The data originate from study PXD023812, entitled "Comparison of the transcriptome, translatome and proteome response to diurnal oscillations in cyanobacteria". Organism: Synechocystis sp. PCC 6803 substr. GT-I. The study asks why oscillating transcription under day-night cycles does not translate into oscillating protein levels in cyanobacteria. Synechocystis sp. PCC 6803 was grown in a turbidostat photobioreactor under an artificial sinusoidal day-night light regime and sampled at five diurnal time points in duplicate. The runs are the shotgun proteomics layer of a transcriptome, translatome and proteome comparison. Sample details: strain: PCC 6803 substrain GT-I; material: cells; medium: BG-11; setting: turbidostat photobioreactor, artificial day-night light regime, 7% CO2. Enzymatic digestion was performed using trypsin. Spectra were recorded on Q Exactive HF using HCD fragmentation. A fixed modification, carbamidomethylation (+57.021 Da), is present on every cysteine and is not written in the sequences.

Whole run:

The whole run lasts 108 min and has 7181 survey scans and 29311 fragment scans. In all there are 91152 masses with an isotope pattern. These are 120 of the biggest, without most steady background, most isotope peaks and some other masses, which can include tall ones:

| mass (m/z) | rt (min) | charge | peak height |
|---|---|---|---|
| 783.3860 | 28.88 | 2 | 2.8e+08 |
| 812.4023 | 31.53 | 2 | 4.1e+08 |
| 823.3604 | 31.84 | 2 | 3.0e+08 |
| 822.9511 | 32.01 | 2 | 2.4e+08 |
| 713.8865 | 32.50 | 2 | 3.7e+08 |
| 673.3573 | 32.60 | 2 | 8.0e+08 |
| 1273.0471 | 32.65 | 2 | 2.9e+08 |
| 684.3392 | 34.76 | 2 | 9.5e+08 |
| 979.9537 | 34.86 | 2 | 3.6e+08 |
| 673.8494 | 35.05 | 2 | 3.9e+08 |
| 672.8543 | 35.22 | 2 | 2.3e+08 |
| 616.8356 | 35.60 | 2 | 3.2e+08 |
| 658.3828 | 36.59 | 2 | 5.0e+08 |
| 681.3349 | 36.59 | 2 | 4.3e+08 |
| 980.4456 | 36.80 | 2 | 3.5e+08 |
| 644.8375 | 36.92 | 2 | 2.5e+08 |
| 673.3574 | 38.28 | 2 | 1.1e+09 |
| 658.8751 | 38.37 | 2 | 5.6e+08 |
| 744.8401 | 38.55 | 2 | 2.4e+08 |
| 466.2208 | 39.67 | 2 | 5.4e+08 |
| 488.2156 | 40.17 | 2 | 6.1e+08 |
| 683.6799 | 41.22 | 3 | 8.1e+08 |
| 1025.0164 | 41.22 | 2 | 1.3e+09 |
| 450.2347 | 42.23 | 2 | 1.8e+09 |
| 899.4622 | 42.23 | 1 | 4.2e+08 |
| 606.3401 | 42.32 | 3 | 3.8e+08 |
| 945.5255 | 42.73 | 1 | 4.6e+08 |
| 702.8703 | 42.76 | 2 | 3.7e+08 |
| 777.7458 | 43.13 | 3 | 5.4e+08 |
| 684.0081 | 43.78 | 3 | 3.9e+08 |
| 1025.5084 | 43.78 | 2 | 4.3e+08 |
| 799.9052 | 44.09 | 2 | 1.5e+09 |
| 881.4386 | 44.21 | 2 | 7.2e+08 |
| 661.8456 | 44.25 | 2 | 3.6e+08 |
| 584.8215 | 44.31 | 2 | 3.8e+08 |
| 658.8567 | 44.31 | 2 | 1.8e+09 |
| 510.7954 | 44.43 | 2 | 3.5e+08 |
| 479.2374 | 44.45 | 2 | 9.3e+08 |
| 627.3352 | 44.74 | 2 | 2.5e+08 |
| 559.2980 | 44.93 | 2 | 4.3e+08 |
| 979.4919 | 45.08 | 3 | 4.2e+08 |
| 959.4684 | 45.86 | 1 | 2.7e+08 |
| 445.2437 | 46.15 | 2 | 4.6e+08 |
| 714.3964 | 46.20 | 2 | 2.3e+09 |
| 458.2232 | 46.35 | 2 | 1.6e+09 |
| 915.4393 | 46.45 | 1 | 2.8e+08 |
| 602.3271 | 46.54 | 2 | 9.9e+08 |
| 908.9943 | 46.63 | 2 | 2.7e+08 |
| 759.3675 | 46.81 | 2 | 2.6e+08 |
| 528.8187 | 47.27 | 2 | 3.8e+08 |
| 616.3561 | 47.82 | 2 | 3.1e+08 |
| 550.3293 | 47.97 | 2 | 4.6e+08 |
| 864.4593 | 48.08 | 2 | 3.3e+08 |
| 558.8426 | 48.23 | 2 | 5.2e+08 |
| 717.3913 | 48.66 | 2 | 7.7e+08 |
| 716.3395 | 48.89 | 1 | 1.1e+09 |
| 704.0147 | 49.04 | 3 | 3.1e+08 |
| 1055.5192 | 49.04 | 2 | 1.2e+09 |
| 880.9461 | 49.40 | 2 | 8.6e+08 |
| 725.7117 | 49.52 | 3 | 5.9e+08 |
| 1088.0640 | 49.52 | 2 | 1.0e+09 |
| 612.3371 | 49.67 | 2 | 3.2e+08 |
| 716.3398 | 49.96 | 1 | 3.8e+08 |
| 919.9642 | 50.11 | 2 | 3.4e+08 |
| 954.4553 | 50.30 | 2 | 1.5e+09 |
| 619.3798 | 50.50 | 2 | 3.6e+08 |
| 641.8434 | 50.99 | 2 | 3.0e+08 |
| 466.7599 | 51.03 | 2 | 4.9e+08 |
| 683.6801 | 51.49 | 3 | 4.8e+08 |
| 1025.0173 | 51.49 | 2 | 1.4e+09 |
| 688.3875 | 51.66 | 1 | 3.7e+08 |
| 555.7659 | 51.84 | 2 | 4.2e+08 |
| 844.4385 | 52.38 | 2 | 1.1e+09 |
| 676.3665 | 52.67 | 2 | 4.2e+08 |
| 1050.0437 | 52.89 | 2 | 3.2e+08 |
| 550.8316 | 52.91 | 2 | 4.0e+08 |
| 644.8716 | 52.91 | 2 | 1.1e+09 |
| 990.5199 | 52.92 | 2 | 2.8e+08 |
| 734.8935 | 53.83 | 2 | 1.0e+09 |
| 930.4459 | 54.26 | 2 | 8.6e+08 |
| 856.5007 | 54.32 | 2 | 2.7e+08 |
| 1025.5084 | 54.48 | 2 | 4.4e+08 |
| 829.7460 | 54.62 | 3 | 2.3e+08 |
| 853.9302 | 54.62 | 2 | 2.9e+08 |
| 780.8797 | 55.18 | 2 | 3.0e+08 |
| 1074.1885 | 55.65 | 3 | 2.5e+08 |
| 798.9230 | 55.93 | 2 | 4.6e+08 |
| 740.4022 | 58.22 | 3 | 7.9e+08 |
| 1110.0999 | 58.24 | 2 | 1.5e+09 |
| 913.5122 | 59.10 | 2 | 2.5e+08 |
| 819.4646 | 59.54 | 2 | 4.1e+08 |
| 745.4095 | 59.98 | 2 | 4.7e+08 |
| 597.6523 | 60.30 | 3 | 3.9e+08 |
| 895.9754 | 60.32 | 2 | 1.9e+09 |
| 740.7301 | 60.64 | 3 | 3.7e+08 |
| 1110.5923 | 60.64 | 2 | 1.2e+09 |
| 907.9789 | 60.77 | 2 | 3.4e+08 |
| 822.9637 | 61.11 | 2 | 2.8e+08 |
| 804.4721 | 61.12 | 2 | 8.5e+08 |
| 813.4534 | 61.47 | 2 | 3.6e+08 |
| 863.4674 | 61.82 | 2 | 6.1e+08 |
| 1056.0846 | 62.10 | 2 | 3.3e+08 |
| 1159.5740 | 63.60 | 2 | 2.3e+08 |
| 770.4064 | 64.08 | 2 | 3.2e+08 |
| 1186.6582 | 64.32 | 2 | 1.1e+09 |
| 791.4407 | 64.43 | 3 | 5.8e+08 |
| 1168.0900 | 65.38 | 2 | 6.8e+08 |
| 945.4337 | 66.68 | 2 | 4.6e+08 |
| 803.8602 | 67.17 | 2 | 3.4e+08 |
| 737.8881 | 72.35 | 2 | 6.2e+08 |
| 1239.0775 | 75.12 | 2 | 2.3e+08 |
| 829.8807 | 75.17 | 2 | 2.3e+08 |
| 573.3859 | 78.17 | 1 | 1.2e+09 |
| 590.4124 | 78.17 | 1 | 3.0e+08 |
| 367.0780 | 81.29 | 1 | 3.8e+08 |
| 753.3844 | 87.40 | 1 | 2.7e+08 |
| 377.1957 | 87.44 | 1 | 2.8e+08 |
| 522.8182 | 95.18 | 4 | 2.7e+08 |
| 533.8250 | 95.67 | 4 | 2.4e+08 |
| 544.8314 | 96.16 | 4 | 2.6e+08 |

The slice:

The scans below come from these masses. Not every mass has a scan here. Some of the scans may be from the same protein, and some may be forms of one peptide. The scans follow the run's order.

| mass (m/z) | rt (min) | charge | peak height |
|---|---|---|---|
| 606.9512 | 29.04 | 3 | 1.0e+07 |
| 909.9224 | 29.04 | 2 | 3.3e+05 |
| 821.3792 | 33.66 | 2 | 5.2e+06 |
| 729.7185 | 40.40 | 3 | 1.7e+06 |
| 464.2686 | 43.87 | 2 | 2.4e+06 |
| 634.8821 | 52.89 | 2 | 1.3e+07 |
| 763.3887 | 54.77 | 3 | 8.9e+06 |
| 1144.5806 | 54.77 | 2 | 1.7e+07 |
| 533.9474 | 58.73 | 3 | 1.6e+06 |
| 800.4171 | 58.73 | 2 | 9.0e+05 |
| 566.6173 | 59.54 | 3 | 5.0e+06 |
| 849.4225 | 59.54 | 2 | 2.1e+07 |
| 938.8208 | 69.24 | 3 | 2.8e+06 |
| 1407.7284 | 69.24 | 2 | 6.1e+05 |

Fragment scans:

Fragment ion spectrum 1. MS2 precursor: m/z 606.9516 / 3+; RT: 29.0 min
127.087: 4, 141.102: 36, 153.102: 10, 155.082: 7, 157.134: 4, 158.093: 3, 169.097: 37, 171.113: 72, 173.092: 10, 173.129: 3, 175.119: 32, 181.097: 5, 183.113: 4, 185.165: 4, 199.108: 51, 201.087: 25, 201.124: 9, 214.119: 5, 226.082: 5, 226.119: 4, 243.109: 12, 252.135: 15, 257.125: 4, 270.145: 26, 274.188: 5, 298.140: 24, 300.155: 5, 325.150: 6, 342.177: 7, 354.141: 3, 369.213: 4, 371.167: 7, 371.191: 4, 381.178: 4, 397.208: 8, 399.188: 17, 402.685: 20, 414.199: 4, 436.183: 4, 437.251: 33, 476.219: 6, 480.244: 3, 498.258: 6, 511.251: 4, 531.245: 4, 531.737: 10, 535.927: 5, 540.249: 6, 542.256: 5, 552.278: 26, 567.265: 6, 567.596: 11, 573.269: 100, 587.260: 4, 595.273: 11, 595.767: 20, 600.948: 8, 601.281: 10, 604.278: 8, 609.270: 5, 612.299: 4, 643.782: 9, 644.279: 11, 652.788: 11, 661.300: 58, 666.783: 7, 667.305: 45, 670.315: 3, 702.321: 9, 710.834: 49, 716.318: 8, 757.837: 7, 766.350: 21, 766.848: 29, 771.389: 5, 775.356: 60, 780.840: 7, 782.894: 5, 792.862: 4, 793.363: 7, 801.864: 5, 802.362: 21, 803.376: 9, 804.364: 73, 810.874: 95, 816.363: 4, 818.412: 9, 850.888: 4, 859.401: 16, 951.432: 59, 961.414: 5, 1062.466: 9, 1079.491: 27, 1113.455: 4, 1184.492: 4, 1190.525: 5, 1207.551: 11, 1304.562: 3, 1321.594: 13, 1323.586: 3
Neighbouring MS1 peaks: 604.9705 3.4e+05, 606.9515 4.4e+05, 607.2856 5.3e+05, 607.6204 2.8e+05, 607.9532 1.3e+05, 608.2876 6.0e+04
Assignments:
- 175.119: y1 +R
- 274.188: y2 +V
- 437.251: y3 +Y
- 552.278: y4 +D
- 667.305: y5 +D
- 804.364: y6 +H
- 402.685: y6²⁺
- 951.432: y7 +F
- 476.219: y7²⁺
- 1079.491: y8 +Q
- 540.249: y8²⁺
- 1207.551: y9 +Q
- 604.278: y9²⁺
- 1321.594: y10 +N
- 661.300: y10²⁺
- 710.834: y11²⁺ +V
- 775.356: y12²⁺ +E
- 810.874: y13²⁺ +A
- 859.401: y14²⁺ +P
- 573.269: y14³⁺
- 199.108: b2 +TP
- 270.145: b3 +A
- 399.188: b4 +E
- 498.258: b5 +V
- 612.299: b6 +N
- 158.093: y1-NH3
- 325.150: y5-H2O²⁺
- 1062.466: y8-NH3
- 531.245: y8-H2O²⁺
- 531.737: y8-NH3²⁺
- 1190.525: y9-NH3
- 595.767: y9-NH3²⁺
- 1304.562: y10-NH3
- 652.788: y10-NH3²⁺
- 702.321: y11-NH3²⁺
- 766.350: y12-H2O²⁺
- 766.848: y12-NH3²⁺
- 801.864: y13-H2O²⁺
- 802.362: y13-NH3²⁺
- 850.888: y14-NH3²⁺
- 181.097: b2-H2O
- 252.135: b3-H2O
- 381.178: b4-H2O
- 480.244: b5-H2O
- 595.273: b6-NH3
- 171.113: a2
- 371.191: a4
- 600.948: prec-H2O³⁺
- 601.281: prec-NH3³⁺
- 141.102: internal PA-CO
- 169.097: internal PA
- 173.092: internal AE-CO
- 201.087: internal AE
- 214.119: internal VN
- 243.109: internal NQ
- 257.125: internal QQ
- 298.140: internal PAE
- 300.155: internal AEV
- 342.177: internal VNQ
- 371.167: internal NQQ
- 397.208: internal PAEV
- 414.199: internal AEVN
- 511.251: internal PAEVN
Likeliest peptide: TPAEVNQQFHDDYVR
ID confidence: 99%
Alternative assignments: none

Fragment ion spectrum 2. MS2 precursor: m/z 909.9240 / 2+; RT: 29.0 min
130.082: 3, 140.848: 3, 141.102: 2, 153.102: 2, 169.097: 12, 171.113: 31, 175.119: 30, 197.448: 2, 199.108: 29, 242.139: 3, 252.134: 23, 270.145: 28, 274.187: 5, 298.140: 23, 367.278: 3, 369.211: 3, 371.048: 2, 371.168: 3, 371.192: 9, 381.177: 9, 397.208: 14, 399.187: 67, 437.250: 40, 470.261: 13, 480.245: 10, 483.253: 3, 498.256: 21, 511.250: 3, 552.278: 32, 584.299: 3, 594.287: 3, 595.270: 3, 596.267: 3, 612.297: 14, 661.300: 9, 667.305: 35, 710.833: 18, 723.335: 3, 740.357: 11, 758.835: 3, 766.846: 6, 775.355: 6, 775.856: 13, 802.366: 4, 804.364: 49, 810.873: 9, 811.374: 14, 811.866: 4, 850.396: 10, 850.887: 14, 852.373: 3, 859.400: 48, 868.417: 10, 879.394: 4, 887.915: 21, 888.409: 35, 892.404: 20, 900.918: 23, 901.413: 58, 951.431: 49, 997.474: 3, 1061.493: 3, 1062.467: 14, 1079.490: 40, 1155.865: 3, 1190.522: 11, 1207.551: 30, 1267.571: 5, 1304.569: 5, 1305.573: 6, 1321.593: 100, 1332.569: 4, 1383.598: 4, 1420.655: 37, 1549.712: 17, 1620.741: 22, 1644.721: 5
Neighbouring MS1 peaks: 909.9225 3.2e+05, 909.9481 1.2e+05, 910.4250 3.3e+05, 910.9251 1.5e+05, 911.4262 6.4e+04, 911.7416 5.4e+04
Same neutral mass as scan 1, in a different charge state and at about the same time. Shared peaks include scan 1's y8, y9, y10, y10²⁺, y11²⁺, y12²⁺, y13²⁺ and y14²⁺.
Assignments:
- 175.119: y1 +R
- 274.187: y2 +V
- 437.250: y3 +Y
- 552.278: y4 +D
- 667.305: y5 +D
- 804.364: y6 +H
- 951.431: y7 +F
- 1079.490: y8 +Q
- 1207.551: y9 +Q
- 1321.593: y10 +N
- 661.300: y10²⁺
- 1420.655: y11 +V
- 710.833: y11²⁺
- 1549.712: y12 +E
- 775.355: y12²⁺
- 1620.741: y13 +A
- 810.873: y13²⁺
- 859.400: y14²⁺ +P
- 199.108: b2 +TP
- 270.145: b3 +A
- 399.187: b4 +E
- 498.256: b5 +V
- 612.297: b6 +N
- 740.357: b7 +Q
- 868.417: b8 +Q
- 1267.571: b11 +FHD
- 1644.721: b14 +DYV
- 1062.467: y8-NH3
- 1190.522: y9-NH3
- 1304.569: y10-NH3
- 766.846: y12-NH3²⁺
- 802.366: y13-NH3²⁺
- 850.887: y14-NH3²⁺
- 252.134: b3-H2O
- 381.177: b4-H2O
- 480.245: b5-H2O
- 594.287: b6-H2O
- 595.270: b6-NH3
- 723.335: b7-NH3
- 997.474: b9-H2O
- 171.113: a2
- 371.192: a4
- 470.261: a5
- 900.918: prec-H2O²⁺
- 901.413: prec-NH3²⁺
- 141.102: internal PA-CO
- 169.097: internal PA
- 298.140: internal PAE
- 371.168: internal NQQ
- 397.208: internal PAEV
- 511.250: internal PAEVN
- 811.374: y13²⁺ isotope
- 1305.573: y10-NH3 isotope
Likeliest peptide: TPAEVNQQFHDDYVR
ID confidence: 99%
Alternative assignments: none

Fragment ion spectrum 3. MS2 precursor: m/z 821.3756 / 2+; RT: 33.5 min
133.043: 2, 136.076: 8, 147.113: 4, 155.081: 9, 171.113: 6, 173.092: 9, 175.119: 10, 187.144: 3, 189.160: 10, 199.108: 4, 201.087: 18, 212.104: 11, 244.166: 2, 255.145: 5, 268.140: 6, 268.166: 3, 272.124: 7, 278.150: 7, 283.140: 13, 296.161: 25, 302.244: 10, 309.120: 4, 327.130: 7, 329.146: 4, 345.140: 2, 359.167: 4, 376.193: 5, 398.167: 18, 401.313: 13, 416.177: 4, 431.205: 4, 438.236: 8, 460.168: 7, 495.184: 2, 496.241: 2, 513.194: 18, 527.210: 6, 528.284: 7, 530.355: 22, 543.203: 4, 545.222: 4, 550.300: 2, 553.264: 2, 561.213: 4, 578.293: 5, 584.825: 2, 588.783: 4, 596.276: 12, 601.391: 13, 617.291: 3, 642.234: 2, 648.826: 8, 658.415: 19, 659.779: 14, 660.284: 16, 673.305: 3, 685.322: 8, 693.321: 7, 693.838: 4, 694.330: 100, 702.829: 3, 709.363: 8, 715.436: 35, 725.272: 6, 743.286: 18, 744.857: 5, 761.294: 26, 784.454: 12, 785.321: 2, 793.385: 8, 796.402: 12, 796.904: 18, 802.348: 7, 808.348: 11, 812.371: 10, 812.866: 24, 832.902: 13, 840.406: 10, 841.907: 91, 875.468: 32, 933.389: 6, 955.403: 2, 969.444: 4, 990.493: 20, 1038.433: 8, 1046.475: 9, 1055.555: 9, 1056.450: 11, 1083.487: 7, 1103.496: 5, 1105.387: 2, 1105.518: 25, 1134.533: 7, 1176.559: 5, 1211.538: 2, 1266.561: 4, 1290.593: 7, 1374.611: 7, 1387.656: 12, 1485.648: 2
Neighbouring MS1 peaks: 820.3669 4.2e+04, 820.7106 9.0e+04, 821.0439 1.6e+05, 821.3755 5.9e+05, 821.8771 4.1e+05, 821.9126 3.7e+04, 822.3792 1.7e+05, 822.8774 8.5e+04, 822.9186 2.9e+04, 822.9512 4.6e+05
Assignments:
- 175.119: y1 +R
- 376.193: y3 +NS
- 596.276: y5 +GY
- 709.363: y6 +L
- 840.406: y7 +M
- 969.444: y8 +E
- 1083.487: y9 +N
- 1211.538: y10 +Q
- 1374.611: y11 +Y
- 268.140: b2 +[-17.0265]-QR
- 431.205: b3 +Y
- 673.305: b5 +QN
- 802.348: b6 +E
- 933.389: b7 +M
- 1046.475: b8 +L
- 1103.496: b9 +G
- 1266.561: b10 +Y
- 359.167: y3-NH3
- 785.321: b6-NH3
- 812.371: prec-H2O²⁺
- 812.866: prec-NH3²⁺
- 136.076: immonium Y
Likeliest peptide: [-17.0265]-QRYQNEMLGYNSR
ID confidence: 99%
Alternative assignments: none

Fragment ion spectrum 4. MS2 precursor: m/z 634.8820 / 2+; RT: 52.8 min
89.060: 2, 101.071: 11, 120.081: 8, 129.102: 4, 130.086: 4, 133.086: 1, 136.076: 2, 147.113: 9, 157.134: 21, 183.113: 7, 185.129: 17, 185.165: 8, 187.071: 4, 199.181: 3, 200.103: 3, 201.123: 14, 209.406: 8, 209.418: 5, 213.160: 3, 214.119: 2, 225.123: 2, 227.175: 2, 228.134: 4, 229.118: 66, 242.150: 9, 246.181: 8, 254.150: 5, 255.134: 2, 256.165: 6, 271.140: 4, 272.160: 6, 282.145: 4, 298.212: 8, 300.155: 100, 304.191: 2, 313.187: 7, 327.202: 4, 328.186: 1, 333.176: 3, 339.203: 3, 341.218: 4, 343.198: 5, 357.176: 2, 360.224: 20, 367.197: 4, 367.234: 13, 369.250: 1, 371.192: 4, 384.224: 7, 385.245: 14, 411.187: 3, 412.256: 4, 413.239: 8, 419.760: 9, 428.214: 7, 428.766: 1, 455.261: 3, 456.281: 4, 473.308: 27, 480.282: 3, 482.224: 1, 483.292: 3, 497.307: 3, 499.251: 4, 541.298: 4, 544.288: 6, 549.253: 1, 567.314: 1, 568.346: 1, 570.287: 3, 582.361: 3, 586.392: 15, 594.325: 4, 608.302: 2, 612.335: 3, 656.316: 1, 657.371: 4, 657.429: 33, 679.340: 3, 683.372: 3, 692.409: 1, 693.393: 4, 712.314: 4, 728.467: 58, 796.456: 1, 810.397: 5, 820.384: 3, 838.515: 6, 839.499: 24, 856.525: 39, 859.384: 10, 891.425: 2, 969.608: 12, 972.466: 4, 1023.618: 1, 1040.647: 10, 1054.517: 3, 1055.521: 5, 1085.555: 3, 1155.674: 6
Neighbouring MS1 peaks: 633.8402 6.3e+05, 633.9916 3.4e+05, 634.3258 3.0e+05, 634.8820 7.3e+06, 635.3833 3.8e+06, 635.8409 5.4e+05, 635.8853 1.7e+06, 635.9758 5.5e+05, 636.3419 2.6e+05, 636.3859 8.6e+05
Assignments:
- 147.113: y1 +K
- 246.181: y2 +V
- 360.224: y3 +N
- 473.308: y4 +L
- 586.392: y5 +I
- 657.429: y6 +A
- 728.467: y7 +A
- 856.525: y8 +Q
- 428.766: y8²⁺
- 969.608: y9 +L
- 1040.647: y10 +A
- 1155.674: y11 +D
- 229.118: b2 +LD
- 300.155: b3 +A
- 413.239: b4 +L
- 541.298: b5 +Q
- 612.335: b6 +A
- 683.372: b7 +A
- 796.456: b8 +I
- 129.102: y1-H2O
- 130.086: y1-NH3
- 343.198: y3-NH3
- 456.281: y4-NH3
- 839.499: y8-NH3
- 1023.618: y10-NH3
- 282.145: b3-H2O
- 594.325: b6-H2O
- 201.123: a2
- 272.160: a3
- 385.245: a4
- 187.071: internal DA
- 199.181: internal IL-CO
- 200.103: internal QA
- 214.119: internal NV
- 227.175: internal IL
- 228.134: internal LN
- 242.150: internal LQ
- 256.165: internal AAI
- 271.140: internal QAA
- 313.187: internal ALQ
- 327.202: internal LNV
- 341.218: internal ILN
- 369.250: internal AAIL
- 384.224: internal ALQA
- 412.256: internal AILN
- 428.214: internal DALQ
- 101.071: immonium Q
Likeliest peptide: LDALQAAILNVK
ID confidence: 99%
Alternative assignments: none
Looks chimeric with: IALLFYTDGEK, charge 2, m/z 635.34; its peaks: b2 185.129, b3 298.212, y3 333.176, y5 549.253, y6 712.314, y7 859.384, y8 972.466, y9 1085.555

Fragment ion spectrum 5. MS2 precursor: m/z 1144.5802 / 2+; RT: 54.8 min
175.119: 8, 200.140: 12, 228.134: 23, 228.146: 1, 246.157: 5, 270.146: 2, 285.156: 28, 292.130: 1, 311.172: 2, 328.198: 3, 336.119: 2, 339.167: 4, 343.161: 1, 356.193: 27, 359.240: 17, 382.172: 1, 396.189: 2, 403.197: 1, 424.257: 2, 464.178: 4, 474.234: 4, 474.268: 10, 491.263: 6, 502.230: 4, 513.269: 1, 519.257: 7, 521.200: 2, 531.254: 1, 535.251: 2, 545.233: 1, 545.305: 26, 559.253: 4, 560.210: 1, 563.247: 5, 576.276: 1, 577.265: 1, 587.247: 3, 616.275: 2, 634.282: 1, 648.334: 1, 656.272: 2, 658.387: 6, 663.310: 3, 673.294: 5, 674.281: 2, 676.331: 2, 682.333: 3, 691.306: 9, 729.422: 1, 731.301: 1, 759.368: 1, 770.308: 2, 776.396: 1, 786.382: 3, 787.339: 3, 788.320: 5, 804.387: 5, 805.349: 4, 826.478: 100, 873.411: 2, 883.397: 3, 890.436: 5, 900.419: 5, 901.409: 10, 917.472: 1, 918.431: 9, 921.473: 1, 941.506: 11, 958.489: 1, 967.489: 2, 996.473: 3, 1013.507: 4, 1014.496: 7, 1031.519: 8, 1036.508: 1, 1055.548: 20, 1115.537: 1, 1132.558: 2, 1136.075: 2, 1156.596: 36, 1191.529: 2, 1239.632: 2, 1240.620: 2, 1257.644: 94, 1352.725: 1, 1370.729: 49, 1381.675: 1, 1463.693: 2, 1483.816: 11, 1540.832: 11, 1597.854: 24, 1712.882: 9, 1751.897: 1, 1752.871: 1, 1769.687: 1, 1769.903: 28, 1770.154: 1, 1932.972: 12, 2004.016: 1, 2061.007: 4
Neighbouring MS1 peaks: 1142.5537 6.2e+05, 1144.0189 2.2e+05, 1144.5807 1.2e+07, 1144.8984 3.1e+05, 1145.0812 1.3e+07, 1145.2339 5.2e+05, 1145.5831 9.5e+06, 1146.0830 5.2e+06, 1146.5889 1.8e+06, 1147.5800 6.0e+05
Assignments:
- 175.119: y1 +R
- 246.157: y2 +A
- 359.240: y3 +L
- 474.268: y4 +D
- 545.305: y5 +A
- 658.387: y6 +I
- 729.422: y7 +A
- 826.478: y8 +P
- 941.506: y9 +D
- 1055.548: y10 +N
- 1156.596: y11 +T
- 1257.644: y12 +T
- 1370.729: y13 +I
- 1483.816: y14 +L
- 1540.832: y15 +G
- 1597.854: y16 +G
- 1712.882: y17 +D
- 1769.903: y18 +G
- 1932.972: y19 +Y
- 2004.016: y20 +A
- 228.134: b2 +NL
- 285.156: b3 +G
- 356.193: b4 +A
- 519.257: b5 +Y
- 576.276: b6 +G
- 691.306: b7 +D
- 805.349: b9 +GG
- 918.431: b10 +L
- 1031.519: b11 +I
- 1132.558: b12 +T
- 228.146: y2-H2O
- 1239.632: y12-H2O
- 1240.620: y12-NH3
- 1352.725: y13-H2O
- 1751.897: y18-H2O
- 1752.871: y18-NH3
- 339.167: b4-NH3
- 502.230: b5-NH3
- 559.253: b6-NH3
- 673.294: b7-H2O
- 674.281: b7-NH3
- 731.301: b8-NH3
- 787.339: b9-H2O
- 788.320: b9-NH3
- 900.419: b10-H2O
- 901.409: b10-NH3
- 1013.507: b11-H2O
- 1014.496: b11-NH3
- 1115.537: b12-NH3
- 200.140: a2
- 328.198: a4
- 491.263: a5
- 663.310: a7
- 890.436: a10
- 1136.075: prec-NH3²⁺
- 292.130: internal GAY
- 336.119: internal YGD
- 343.161: internal DGGL
Likeliest peptide: NLGAYGDGGLITTNDPAIADLAR
ID confidence: 99%
Alternative assignments: none

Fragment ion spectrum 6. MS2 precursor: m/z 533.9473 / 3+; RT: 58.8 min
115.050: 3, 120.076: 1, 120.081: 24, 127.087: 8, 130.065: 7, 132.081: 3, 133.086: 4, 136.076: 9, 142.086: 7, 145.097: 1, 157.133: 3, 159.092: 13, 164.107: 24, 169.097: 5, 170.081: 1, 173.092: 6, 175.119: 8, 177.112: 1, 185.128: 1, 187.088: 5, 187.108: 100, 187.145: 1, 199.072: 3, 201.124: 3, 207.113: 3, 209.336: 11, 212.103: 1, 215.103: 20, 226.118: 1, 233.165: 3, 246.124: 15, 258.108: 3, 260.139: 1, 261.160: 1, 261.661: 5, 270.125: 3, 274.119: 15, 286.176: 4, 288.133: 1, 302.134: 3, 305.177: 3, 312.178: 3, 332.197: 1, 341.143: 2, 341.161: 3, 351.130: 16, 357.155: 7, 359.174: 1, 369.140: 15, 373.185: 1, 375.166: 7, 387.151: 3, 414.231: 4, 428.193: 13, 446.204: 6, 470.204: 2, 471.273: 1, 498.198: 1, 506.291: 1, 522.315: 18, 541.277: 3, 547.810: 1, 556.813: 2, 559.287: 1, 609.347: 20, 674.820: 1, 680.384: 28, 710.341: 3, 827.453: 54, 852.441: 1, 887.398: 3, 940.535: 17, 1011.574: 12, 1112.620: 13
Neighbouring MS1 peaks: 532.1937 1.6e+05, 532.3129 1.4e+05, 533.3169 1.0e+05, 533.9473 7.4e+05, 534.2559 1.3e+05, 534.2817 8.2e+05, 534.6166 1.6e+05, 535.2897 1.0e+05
Assignments:
- 175.119: y1 +R
- 312.178: y2 +H
- 522.315: y4 +PL
- 261.661: y4²⁺
- 609.347: y5 +S
- 305.177: y5²⁺
- 680.384: y6 +A
- 827.453: y7 +F
- 414.231: y7²⁺
- 940.535: y8 +I
- 1011.574: y9 +A
- 506.291: y9²⁺
- 1112.620: y10 +T
- 556.813: y10²⁺
- 215.103: b2 +DV
- 302.134: b3 +S
- 547.810: y10-H2O²⁺
- 470.204: b4-H2O
- 187.108: a2
- 145.097: internal TA-CO
- 157.133: internal AI-CO
- 173.092: internal TA
- 185.128: internal AI
- 233.165: internal IF-CO
- 246.124: internal SW-CO
- 260.139: internal WT-CO
- 261.160: internal IF
- 270.125: internal WT-H2O
- 274.119: internal SW
- 286.176: internal TAI
- 288.133: internal WT
- 332.197: internal AIF
- 341.161: internal WTA-H2O
- 357.155: internal SWT-H2O
- 359.174: internal WTA
- 373.185: internal VSW
- 375.166: internal SWT
- 446.204: internal SWTA
- 120.081: immonium F
- 159.092: immonium W
Likeliest peptide: DVSWTAIFASPLHR
ID confidence: 99%
Alternative assignments: none

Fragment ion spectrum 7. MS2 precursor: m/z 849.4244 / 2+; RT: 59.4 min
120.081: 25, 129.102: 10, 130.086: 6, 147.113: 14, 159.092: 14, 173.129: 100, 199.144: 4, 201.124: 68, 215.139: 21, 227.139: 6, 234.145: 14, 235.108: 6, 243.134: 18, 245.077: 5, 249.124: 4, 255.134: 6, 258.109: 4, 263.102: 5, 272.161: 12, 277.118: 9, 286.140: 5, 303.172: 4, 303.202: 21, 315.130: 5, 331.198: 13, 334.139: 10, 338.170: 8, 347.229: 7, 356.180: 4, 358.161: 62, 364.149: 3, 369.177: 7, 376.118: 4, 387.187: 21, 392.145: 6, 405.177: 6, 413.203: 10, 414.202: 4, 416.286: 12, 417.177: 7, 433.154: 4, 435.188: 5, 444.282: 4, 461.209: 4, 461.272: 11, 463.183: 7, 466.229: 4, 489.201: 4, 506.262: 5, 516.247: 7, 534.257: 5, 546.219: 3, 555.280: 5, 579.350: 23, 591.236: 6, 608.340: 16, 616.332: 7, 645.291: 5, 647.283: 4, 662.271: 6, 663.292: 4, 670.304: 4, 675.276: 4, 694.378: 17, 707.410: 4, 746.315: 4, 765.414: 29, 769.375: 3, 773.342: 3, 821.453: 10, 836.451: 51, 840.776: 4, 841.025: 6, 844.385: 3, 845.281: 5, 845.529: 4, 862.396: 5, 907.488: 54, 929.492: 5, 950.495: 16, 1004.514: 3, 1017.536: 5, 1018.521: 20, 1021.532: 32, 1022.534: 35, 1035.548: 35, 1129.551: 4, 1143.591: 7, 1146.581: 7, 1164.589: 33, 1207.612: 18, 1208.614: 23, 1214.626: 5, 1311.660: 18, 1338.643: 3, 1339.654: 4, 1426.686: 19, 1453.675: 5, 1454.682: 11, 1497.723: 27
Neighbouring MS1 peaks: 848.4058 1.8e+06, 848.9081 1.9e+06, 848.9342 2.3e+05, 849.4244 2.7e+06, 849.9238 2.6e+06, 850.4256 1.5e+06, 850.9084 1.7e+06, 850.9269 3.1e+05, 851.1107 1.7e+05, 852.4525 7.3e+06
Assignments:
- 147.113: y1 +K
- 303.202: y3 +GV
- 416.286: y4 +L
- 579.350: y5 +Y
- 694.378: y6 +D
- 765.414: y7 +A
- 836.451: y8 +A
- 907.488: y9 +A
- 1035.548: y10 +Q
- 1164.589: y11 +E
- 1311.660: y12 +F
- 1426.686: y13 +D
- 1497.723: y14 +A
- 201.124: b2 +TV
- 272.161: b3 +A
- 387.187: b4 +D
- 534.257: b5 +F
- 663.292: b6 +E
- 862.396: b8 +QA
- 129.102: y1-H2O
- 130.086: y1-NH3
- 1017.536: y10-H2O
- 1018.521: y10-NH3
- 1146.581: y11-H2O
- 369.177: b4-H2O
- 516.247: b5-H2O
- 645.291: b6-H2O
- 773.342: b7-H2O
- 844.385: b8-H2O
- 173.129: a2
- 506.262: a5
- 235.108: internal DF-CO
- 249.124: internal FE-CO
- 258.109: internal EQ
- 263.102: internal DF
- 277.118: internal FE
- 286.140: internal VAD
- 334.139: internal ADF
- 392.145: internal DFE
- 405.177: internal FEQ
- 463.183: internal ADFE
- 120.081: immonium F
Likeliest peptide: TVADFEQAAADYLGVK
ID confidence: 99%
Alternative assignments: none

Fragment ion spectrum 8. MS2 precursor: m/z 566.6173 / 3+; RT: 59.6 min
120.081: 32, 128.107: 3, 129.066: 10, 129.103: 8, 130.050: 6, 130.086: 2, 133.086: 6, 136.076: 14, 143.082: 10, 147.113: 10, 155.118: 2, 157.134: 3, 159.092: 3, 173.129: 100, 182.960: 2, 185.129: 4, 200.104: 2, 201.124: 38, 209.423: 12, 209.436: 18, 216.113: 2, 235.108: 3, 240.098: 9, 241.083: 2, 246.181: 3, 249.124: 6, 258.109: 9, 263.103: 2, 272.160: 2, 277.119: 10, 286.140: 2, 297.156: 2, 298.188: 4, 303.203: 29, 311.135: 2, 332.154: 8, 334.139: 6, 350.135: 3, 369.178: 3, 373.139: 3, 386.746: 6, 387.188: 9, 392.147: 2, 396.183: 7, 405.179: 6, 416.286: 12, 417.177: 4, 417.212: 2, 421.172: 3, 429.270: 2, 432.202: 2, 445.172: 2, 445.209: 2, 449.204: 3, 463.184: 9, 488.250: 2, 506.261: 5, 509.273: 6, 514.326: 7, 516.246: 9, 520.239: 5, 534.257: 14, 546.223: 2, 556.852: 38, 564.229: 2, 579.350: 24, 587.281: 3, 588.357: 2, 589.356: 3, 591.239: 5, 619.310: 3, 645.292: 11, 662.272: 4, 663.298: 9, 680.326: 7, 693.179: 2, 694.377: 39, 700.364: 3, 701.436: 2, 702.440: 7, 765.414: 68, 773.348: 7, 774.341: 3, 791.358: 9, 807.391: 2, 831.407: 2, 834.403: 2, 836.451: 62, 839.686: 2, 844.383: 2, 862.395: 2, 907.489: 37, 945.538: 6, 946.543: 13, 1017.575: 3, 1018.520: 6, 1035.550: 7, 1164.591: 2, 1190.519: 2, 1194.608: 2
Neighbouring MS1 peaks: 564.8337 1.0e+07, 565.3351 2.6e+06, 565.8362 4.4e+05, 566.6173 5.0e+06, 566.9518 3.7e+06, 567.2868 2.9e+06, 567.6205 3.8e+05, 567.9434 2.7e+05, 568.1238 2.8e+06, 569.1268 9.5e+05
The same neutral mass as scan 7, in a different charge state and at about the same time. Shared peaks include that scan's y4, y5, y6, y7, y8, y9, y10 and y11.
Assignments:
- 147.113: y1 +K
- 246.181: y2 +V
- 303.203: y3 +G
- 416.286: y4 +L
- 579.350: y5 +Y
- 694.377: y6 +D
- 765.414: y7 +A
- 836.451: y8 +A
- 907.489: y9 +A
- 1035.550: y10 +Q
- 1164.591: y11 +E
- 201.124: b2 +TV
- 272.160: b3 +A
- 387.188: b4 +D
- 534.257: b5 +F
- 663.298: b6 +E
- 791.358: b7 +Q
- 862.395: b8 +A
- 129.103: y1-H2O
- 130.086: y1-NH3
- 1018.520: y10-NH3
- 509.273: y10-H2O²⁺
- 369.178: b4-H2O
- 516.246: b5-H2O
- 645.292: b6-H2O
- 773.348: b7-H2O
- 844.383: b8-H2O
- 173.129: a2
- 506.261: a5
- 834.403: a8
- 143.082: internal AA
- 200.104: internal QA
- 235.108: internal DF-CO
- 240.098: internal EQ-H2O
- 249.124: internal FE-CO
- 258.109: internal EQ
- 263.103: internal DF
- 277.119: internal FE
- 286.140: internal VAD
- 334.139: internal ADF
- 350.135: internal ADY
- 392.147: internal DFE
- 405.179: internal FEQ
- 421.172: internal AADY
- 449.204: internal DYLG
- 463.184: internal ADFE
- 120.081: immonium F
- 136.076: immonium Y
Likeliest peptide: TVADFEQAAADYLGVK
ID confidence: 99%
Alternative assignments: none

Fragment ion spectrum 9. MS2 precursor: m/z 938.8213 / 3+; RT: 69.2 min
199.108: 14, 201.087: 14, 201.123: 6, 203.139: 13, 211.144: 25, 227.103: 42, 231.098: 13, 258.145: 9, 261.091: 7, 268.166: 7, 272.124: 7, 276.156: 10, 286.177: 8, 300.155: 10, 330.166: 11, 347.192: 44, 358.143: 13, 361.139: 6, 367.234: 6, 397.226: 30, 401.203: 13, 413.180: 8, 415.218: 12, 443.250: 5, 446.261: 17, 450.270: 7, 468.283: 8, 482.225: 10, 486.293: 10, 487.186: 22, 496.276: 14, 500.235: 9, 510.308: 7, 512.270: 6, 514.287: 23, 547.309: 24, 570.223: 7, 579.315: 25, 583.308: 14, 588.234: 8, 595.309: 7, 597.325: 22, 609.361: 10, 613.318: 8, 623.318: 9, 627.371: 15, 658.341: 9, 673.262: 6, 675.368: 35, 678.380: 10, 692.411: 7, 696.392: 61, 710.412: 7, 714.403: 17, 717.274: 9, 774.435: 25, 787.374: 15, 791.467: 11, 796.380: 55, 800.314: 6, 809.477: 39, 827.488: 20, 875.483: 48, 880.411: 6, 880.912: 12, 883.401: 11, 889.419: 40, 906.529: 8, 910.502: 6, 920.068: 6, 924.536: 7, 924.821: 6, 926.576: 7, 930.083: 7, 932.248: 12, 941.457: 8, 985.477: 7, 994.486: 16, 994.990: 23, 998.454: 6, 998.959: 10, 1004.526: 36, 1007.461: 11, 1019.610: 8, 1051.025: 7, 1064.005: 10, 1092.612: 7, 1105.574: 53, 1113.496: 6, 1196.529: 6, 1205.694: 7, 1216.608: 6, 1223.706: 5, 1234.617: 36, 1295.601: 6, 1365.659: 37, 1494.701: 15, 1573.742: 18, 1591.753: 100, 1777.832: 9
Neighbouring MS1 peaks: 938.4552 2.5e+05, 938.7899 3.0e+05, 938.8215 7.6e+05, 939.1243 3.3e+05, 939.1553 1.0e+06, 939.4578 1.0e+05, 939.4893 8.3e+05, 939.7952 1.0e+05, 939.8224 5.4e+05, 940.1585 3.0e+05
Assignments:
- 276.156: y2 +EK
- 347.192: y3 +A
- 446.261: y4 +V
- 547.309: y5 +T
- 675.368: y6 +Q
- 774.435: y7 +V
- 875.483: y8 +T
- 1004.526: y9 +E
- 1105.574: y10 +T
- 1234.617: y11 +E
- 1365.659: y12 +M
- 1494.701: y13 +E
- 1591.753: y14 +P
- 796.380: y14²⁺
- 1777.832: y15 +W
- 889.419: y15²⁺
- 994.486: y17²⁺ +PI
- 1051.025: y18²⁺ +L
- 286.177: b3 +LAT
- 415.218: b4 +E
- 514.287: b5 +V
- 627.371: b6 +L
- 714.403: b7 +S
- 827.488: b8 +L
- 924.536: b9 +P
- 1223.706: b11 +IW
- 258.145: y2-H2O
- 330.166: y3-NH3
- 658.341: y6-NH3
- 1216.608: y11-H2O
- 1573.742: y14-H2O
- 787.374: y14-H2O²⁺
- 880.411: y15-H2O²⁺
- 880.912: y15-NH3²⁺
- 985.477: y17-H2O²⁺
- 268.166: b3-H2O
- 496.276: b5-H2O
- 609.361: b6-H2O
- 696.392: b7-H2O
- 809.477: b8-H2O
- 906.529: b9-H2O
- 1019.610: b10-H2O
- 1205.694: b11-H2O
- 486.293: a5
- 199.108: internal PE-CO
- 201.087: internal AE
- 201.123: internal LS
- 211.144: internal LP
- 227.103: internal PE
- 231.098: internal TE
- 261.091: internal EM
- 300.155: internal VAE
- 358.143: internal PEM
- 397.226: internal PIW
- 401.203: internal ATEV
- 413.180: internal WPE
- 443.250: internal TEVL
- 487.186: internal PEME
- 510.308: internal LPIW
- 588.234: internal PEMET
- 623.318: internal PIWPE
- 717.274: internal PEMETE
- 994.990: y17²⁺ isotope
Likeliest peptide: LATEVLSLPIWPEMETETVQTVAEK
ID confidence: 99%
Alternative assignments: none

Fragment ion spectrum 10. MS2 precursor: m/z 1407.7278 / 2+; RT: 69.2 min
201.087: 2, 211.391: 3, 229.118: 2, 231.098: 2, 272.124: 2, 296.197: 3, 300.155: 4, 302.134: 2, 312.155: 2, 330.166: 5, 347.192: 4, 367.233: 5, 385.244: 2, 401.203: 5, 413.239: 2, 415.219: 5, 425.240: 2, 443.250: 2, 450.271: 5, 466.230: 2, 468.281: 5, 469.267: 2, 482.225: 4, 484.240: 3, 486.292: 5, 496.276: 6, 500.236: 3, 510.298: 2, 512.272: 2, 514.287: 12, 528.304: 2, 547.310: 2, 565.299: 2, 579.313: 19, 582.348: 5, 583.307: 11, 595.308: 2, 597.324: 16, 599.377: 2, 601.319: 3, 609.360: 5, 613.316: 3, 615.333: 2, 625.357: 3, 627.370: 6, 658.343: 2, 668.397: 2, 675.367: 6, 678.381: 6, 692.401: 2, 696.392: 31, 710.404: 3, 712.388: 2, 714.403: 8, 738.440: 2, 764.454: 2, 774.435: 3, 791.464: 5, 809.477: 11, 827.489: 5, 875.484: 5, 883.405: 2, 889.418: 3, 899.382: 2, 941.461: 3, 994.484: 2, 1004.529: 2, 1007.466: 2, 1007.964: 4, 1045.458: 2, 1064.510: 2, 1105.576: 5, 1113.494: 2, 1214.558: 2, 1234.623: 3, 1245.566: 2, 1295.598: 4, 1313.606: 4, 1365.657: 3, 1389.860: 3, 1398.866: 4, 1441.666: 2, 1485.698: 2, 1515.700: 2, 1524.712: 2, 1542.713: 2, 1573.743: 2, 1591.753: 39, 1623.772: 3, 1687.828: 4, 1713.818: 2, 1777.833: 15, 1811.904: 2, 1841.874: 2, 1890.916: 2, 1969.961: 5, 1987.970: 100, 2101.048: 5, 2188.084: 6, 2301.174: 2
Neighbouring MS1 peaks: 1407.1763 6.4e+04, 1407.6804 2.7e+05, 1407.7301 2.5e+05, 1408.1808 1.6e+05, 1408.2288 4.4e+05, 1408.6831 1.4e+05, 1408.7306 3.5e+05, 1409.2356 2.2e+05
The same neutral mass as scan 9, at another charge and at about the same time. Recurring here: scan 9's y9, y10, y11, y12, y14, y15, y15²⁺ and y17²⁺.
Assignments:
- 347.192: y3 +AEK
- 547.310: y5 +TV
- 675.367: y6 +Q
- 774.435: y7 +V
- 875.484: y8 +T
- 1004.529: y9 +E
- 1105.576: y10 +T
- 1234.623: y11 +E
- 1365.657: y12 +M
- 1591.753: y14 +PE
- 1777.833: y15 +W
- 889.418: y15²⁺
- 1890.916: y16 +I
- 1987.970: y17 +P
- 994.484: y17²⁺
- 2101.048: y18 +L
- 2188.084: y19 +S
- 2301.174: y20 +L
- 415.219: b4
- 514.287: b5 +V
- 627.370: b6 +L
- 714.403: b7 +S
- 827.489: b8 +L
- 330.166: y3-NH3
- 658.343: y6-NH3
- 1573.743: y14-H2O
- 1969.961: y17-H2O
- 496.276: b5-H2O
- 609.360: b6-H2O
- 696.392: b7-H2O
- 809.477: b8-H2O
- 486.292: a5
- 599.377: a6
- 201.087: internal AE
- 229.118: internal EV
- 231.098: internal TE
- 300.155: internal VAE
- 302.134: internal ATE
- 401.203: internal ATEV
- 443.250: internal TEVL
Likeliest peptide: LATEVLSLPIWPEMETETVQTVAEK
ID confidence: 99%
Alternative assignments: none

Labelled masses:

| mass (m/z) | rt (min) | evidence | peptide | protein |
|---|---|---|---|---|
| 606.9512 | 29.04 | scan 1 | TPAEVNQQFHDDYVR | phosphoglycerate mutase (2,3-diphosphoglycerate-dependent) (Q55734) |
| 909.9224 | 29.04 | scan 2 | TPAEVNQQFHDDYVR | phosphoglycerate mutase (2,3-diphosphoglycerate-dependent) (Q55734) |
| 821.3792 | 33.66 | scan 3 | [-17.0265]-QRYQNEMLGYNSR | degT |
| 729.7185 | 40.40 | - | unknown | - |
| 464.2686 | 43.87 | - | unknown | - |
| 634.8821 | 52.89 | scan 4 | LDALQAAILNVK | degT |
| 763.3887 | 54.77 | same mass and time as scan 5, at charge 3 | NLGAYGDGGLITTNDPAIADLAR | degT |
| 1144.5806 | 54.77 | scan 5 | NLGAYGDGGLITTNDPAIADLAR | degT |
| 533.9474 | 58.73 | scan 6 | DVSWTAIFASPLHR | phosphoglycerate mutase (2,3-diphosphoglycerate-dependent) (Q55734) |
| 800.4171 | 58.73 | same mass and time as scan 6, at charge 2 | DVSWTAIFASPLHR | phosphoglycerate mutase (2,3-diphosphoglycerate-dependent) (Q55734) |
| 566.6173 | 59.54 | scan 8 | TVADFEQAAADYLGVK | degT |
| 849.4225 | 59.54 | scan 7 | TVADFEQAAADYLGVK | degT |
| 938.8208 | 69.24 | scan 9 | LATEVLSLPIWPEMETETVQTVAEK | degT |
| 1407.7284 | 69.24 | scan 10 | LATEVLSLPIWPEMETETVQTVAEK | degT |

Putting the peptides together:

- Scans 1, 2 and 6: 2 peptides of phosphoglycerate mutase (2,3-diphosphoglycerate-dependent) (sll0395, Q55734). These scans cover residues 46-59 and 93-107 of its 212 residues.
- Scans 3, 4, 5, 7, 8, 9 and 10: 5 peptides of Pleiotropic regulatory protein (degT, P74668). These scans cover residues 37-52, 206-228, 237-261 and 353-377 of its 385 residues.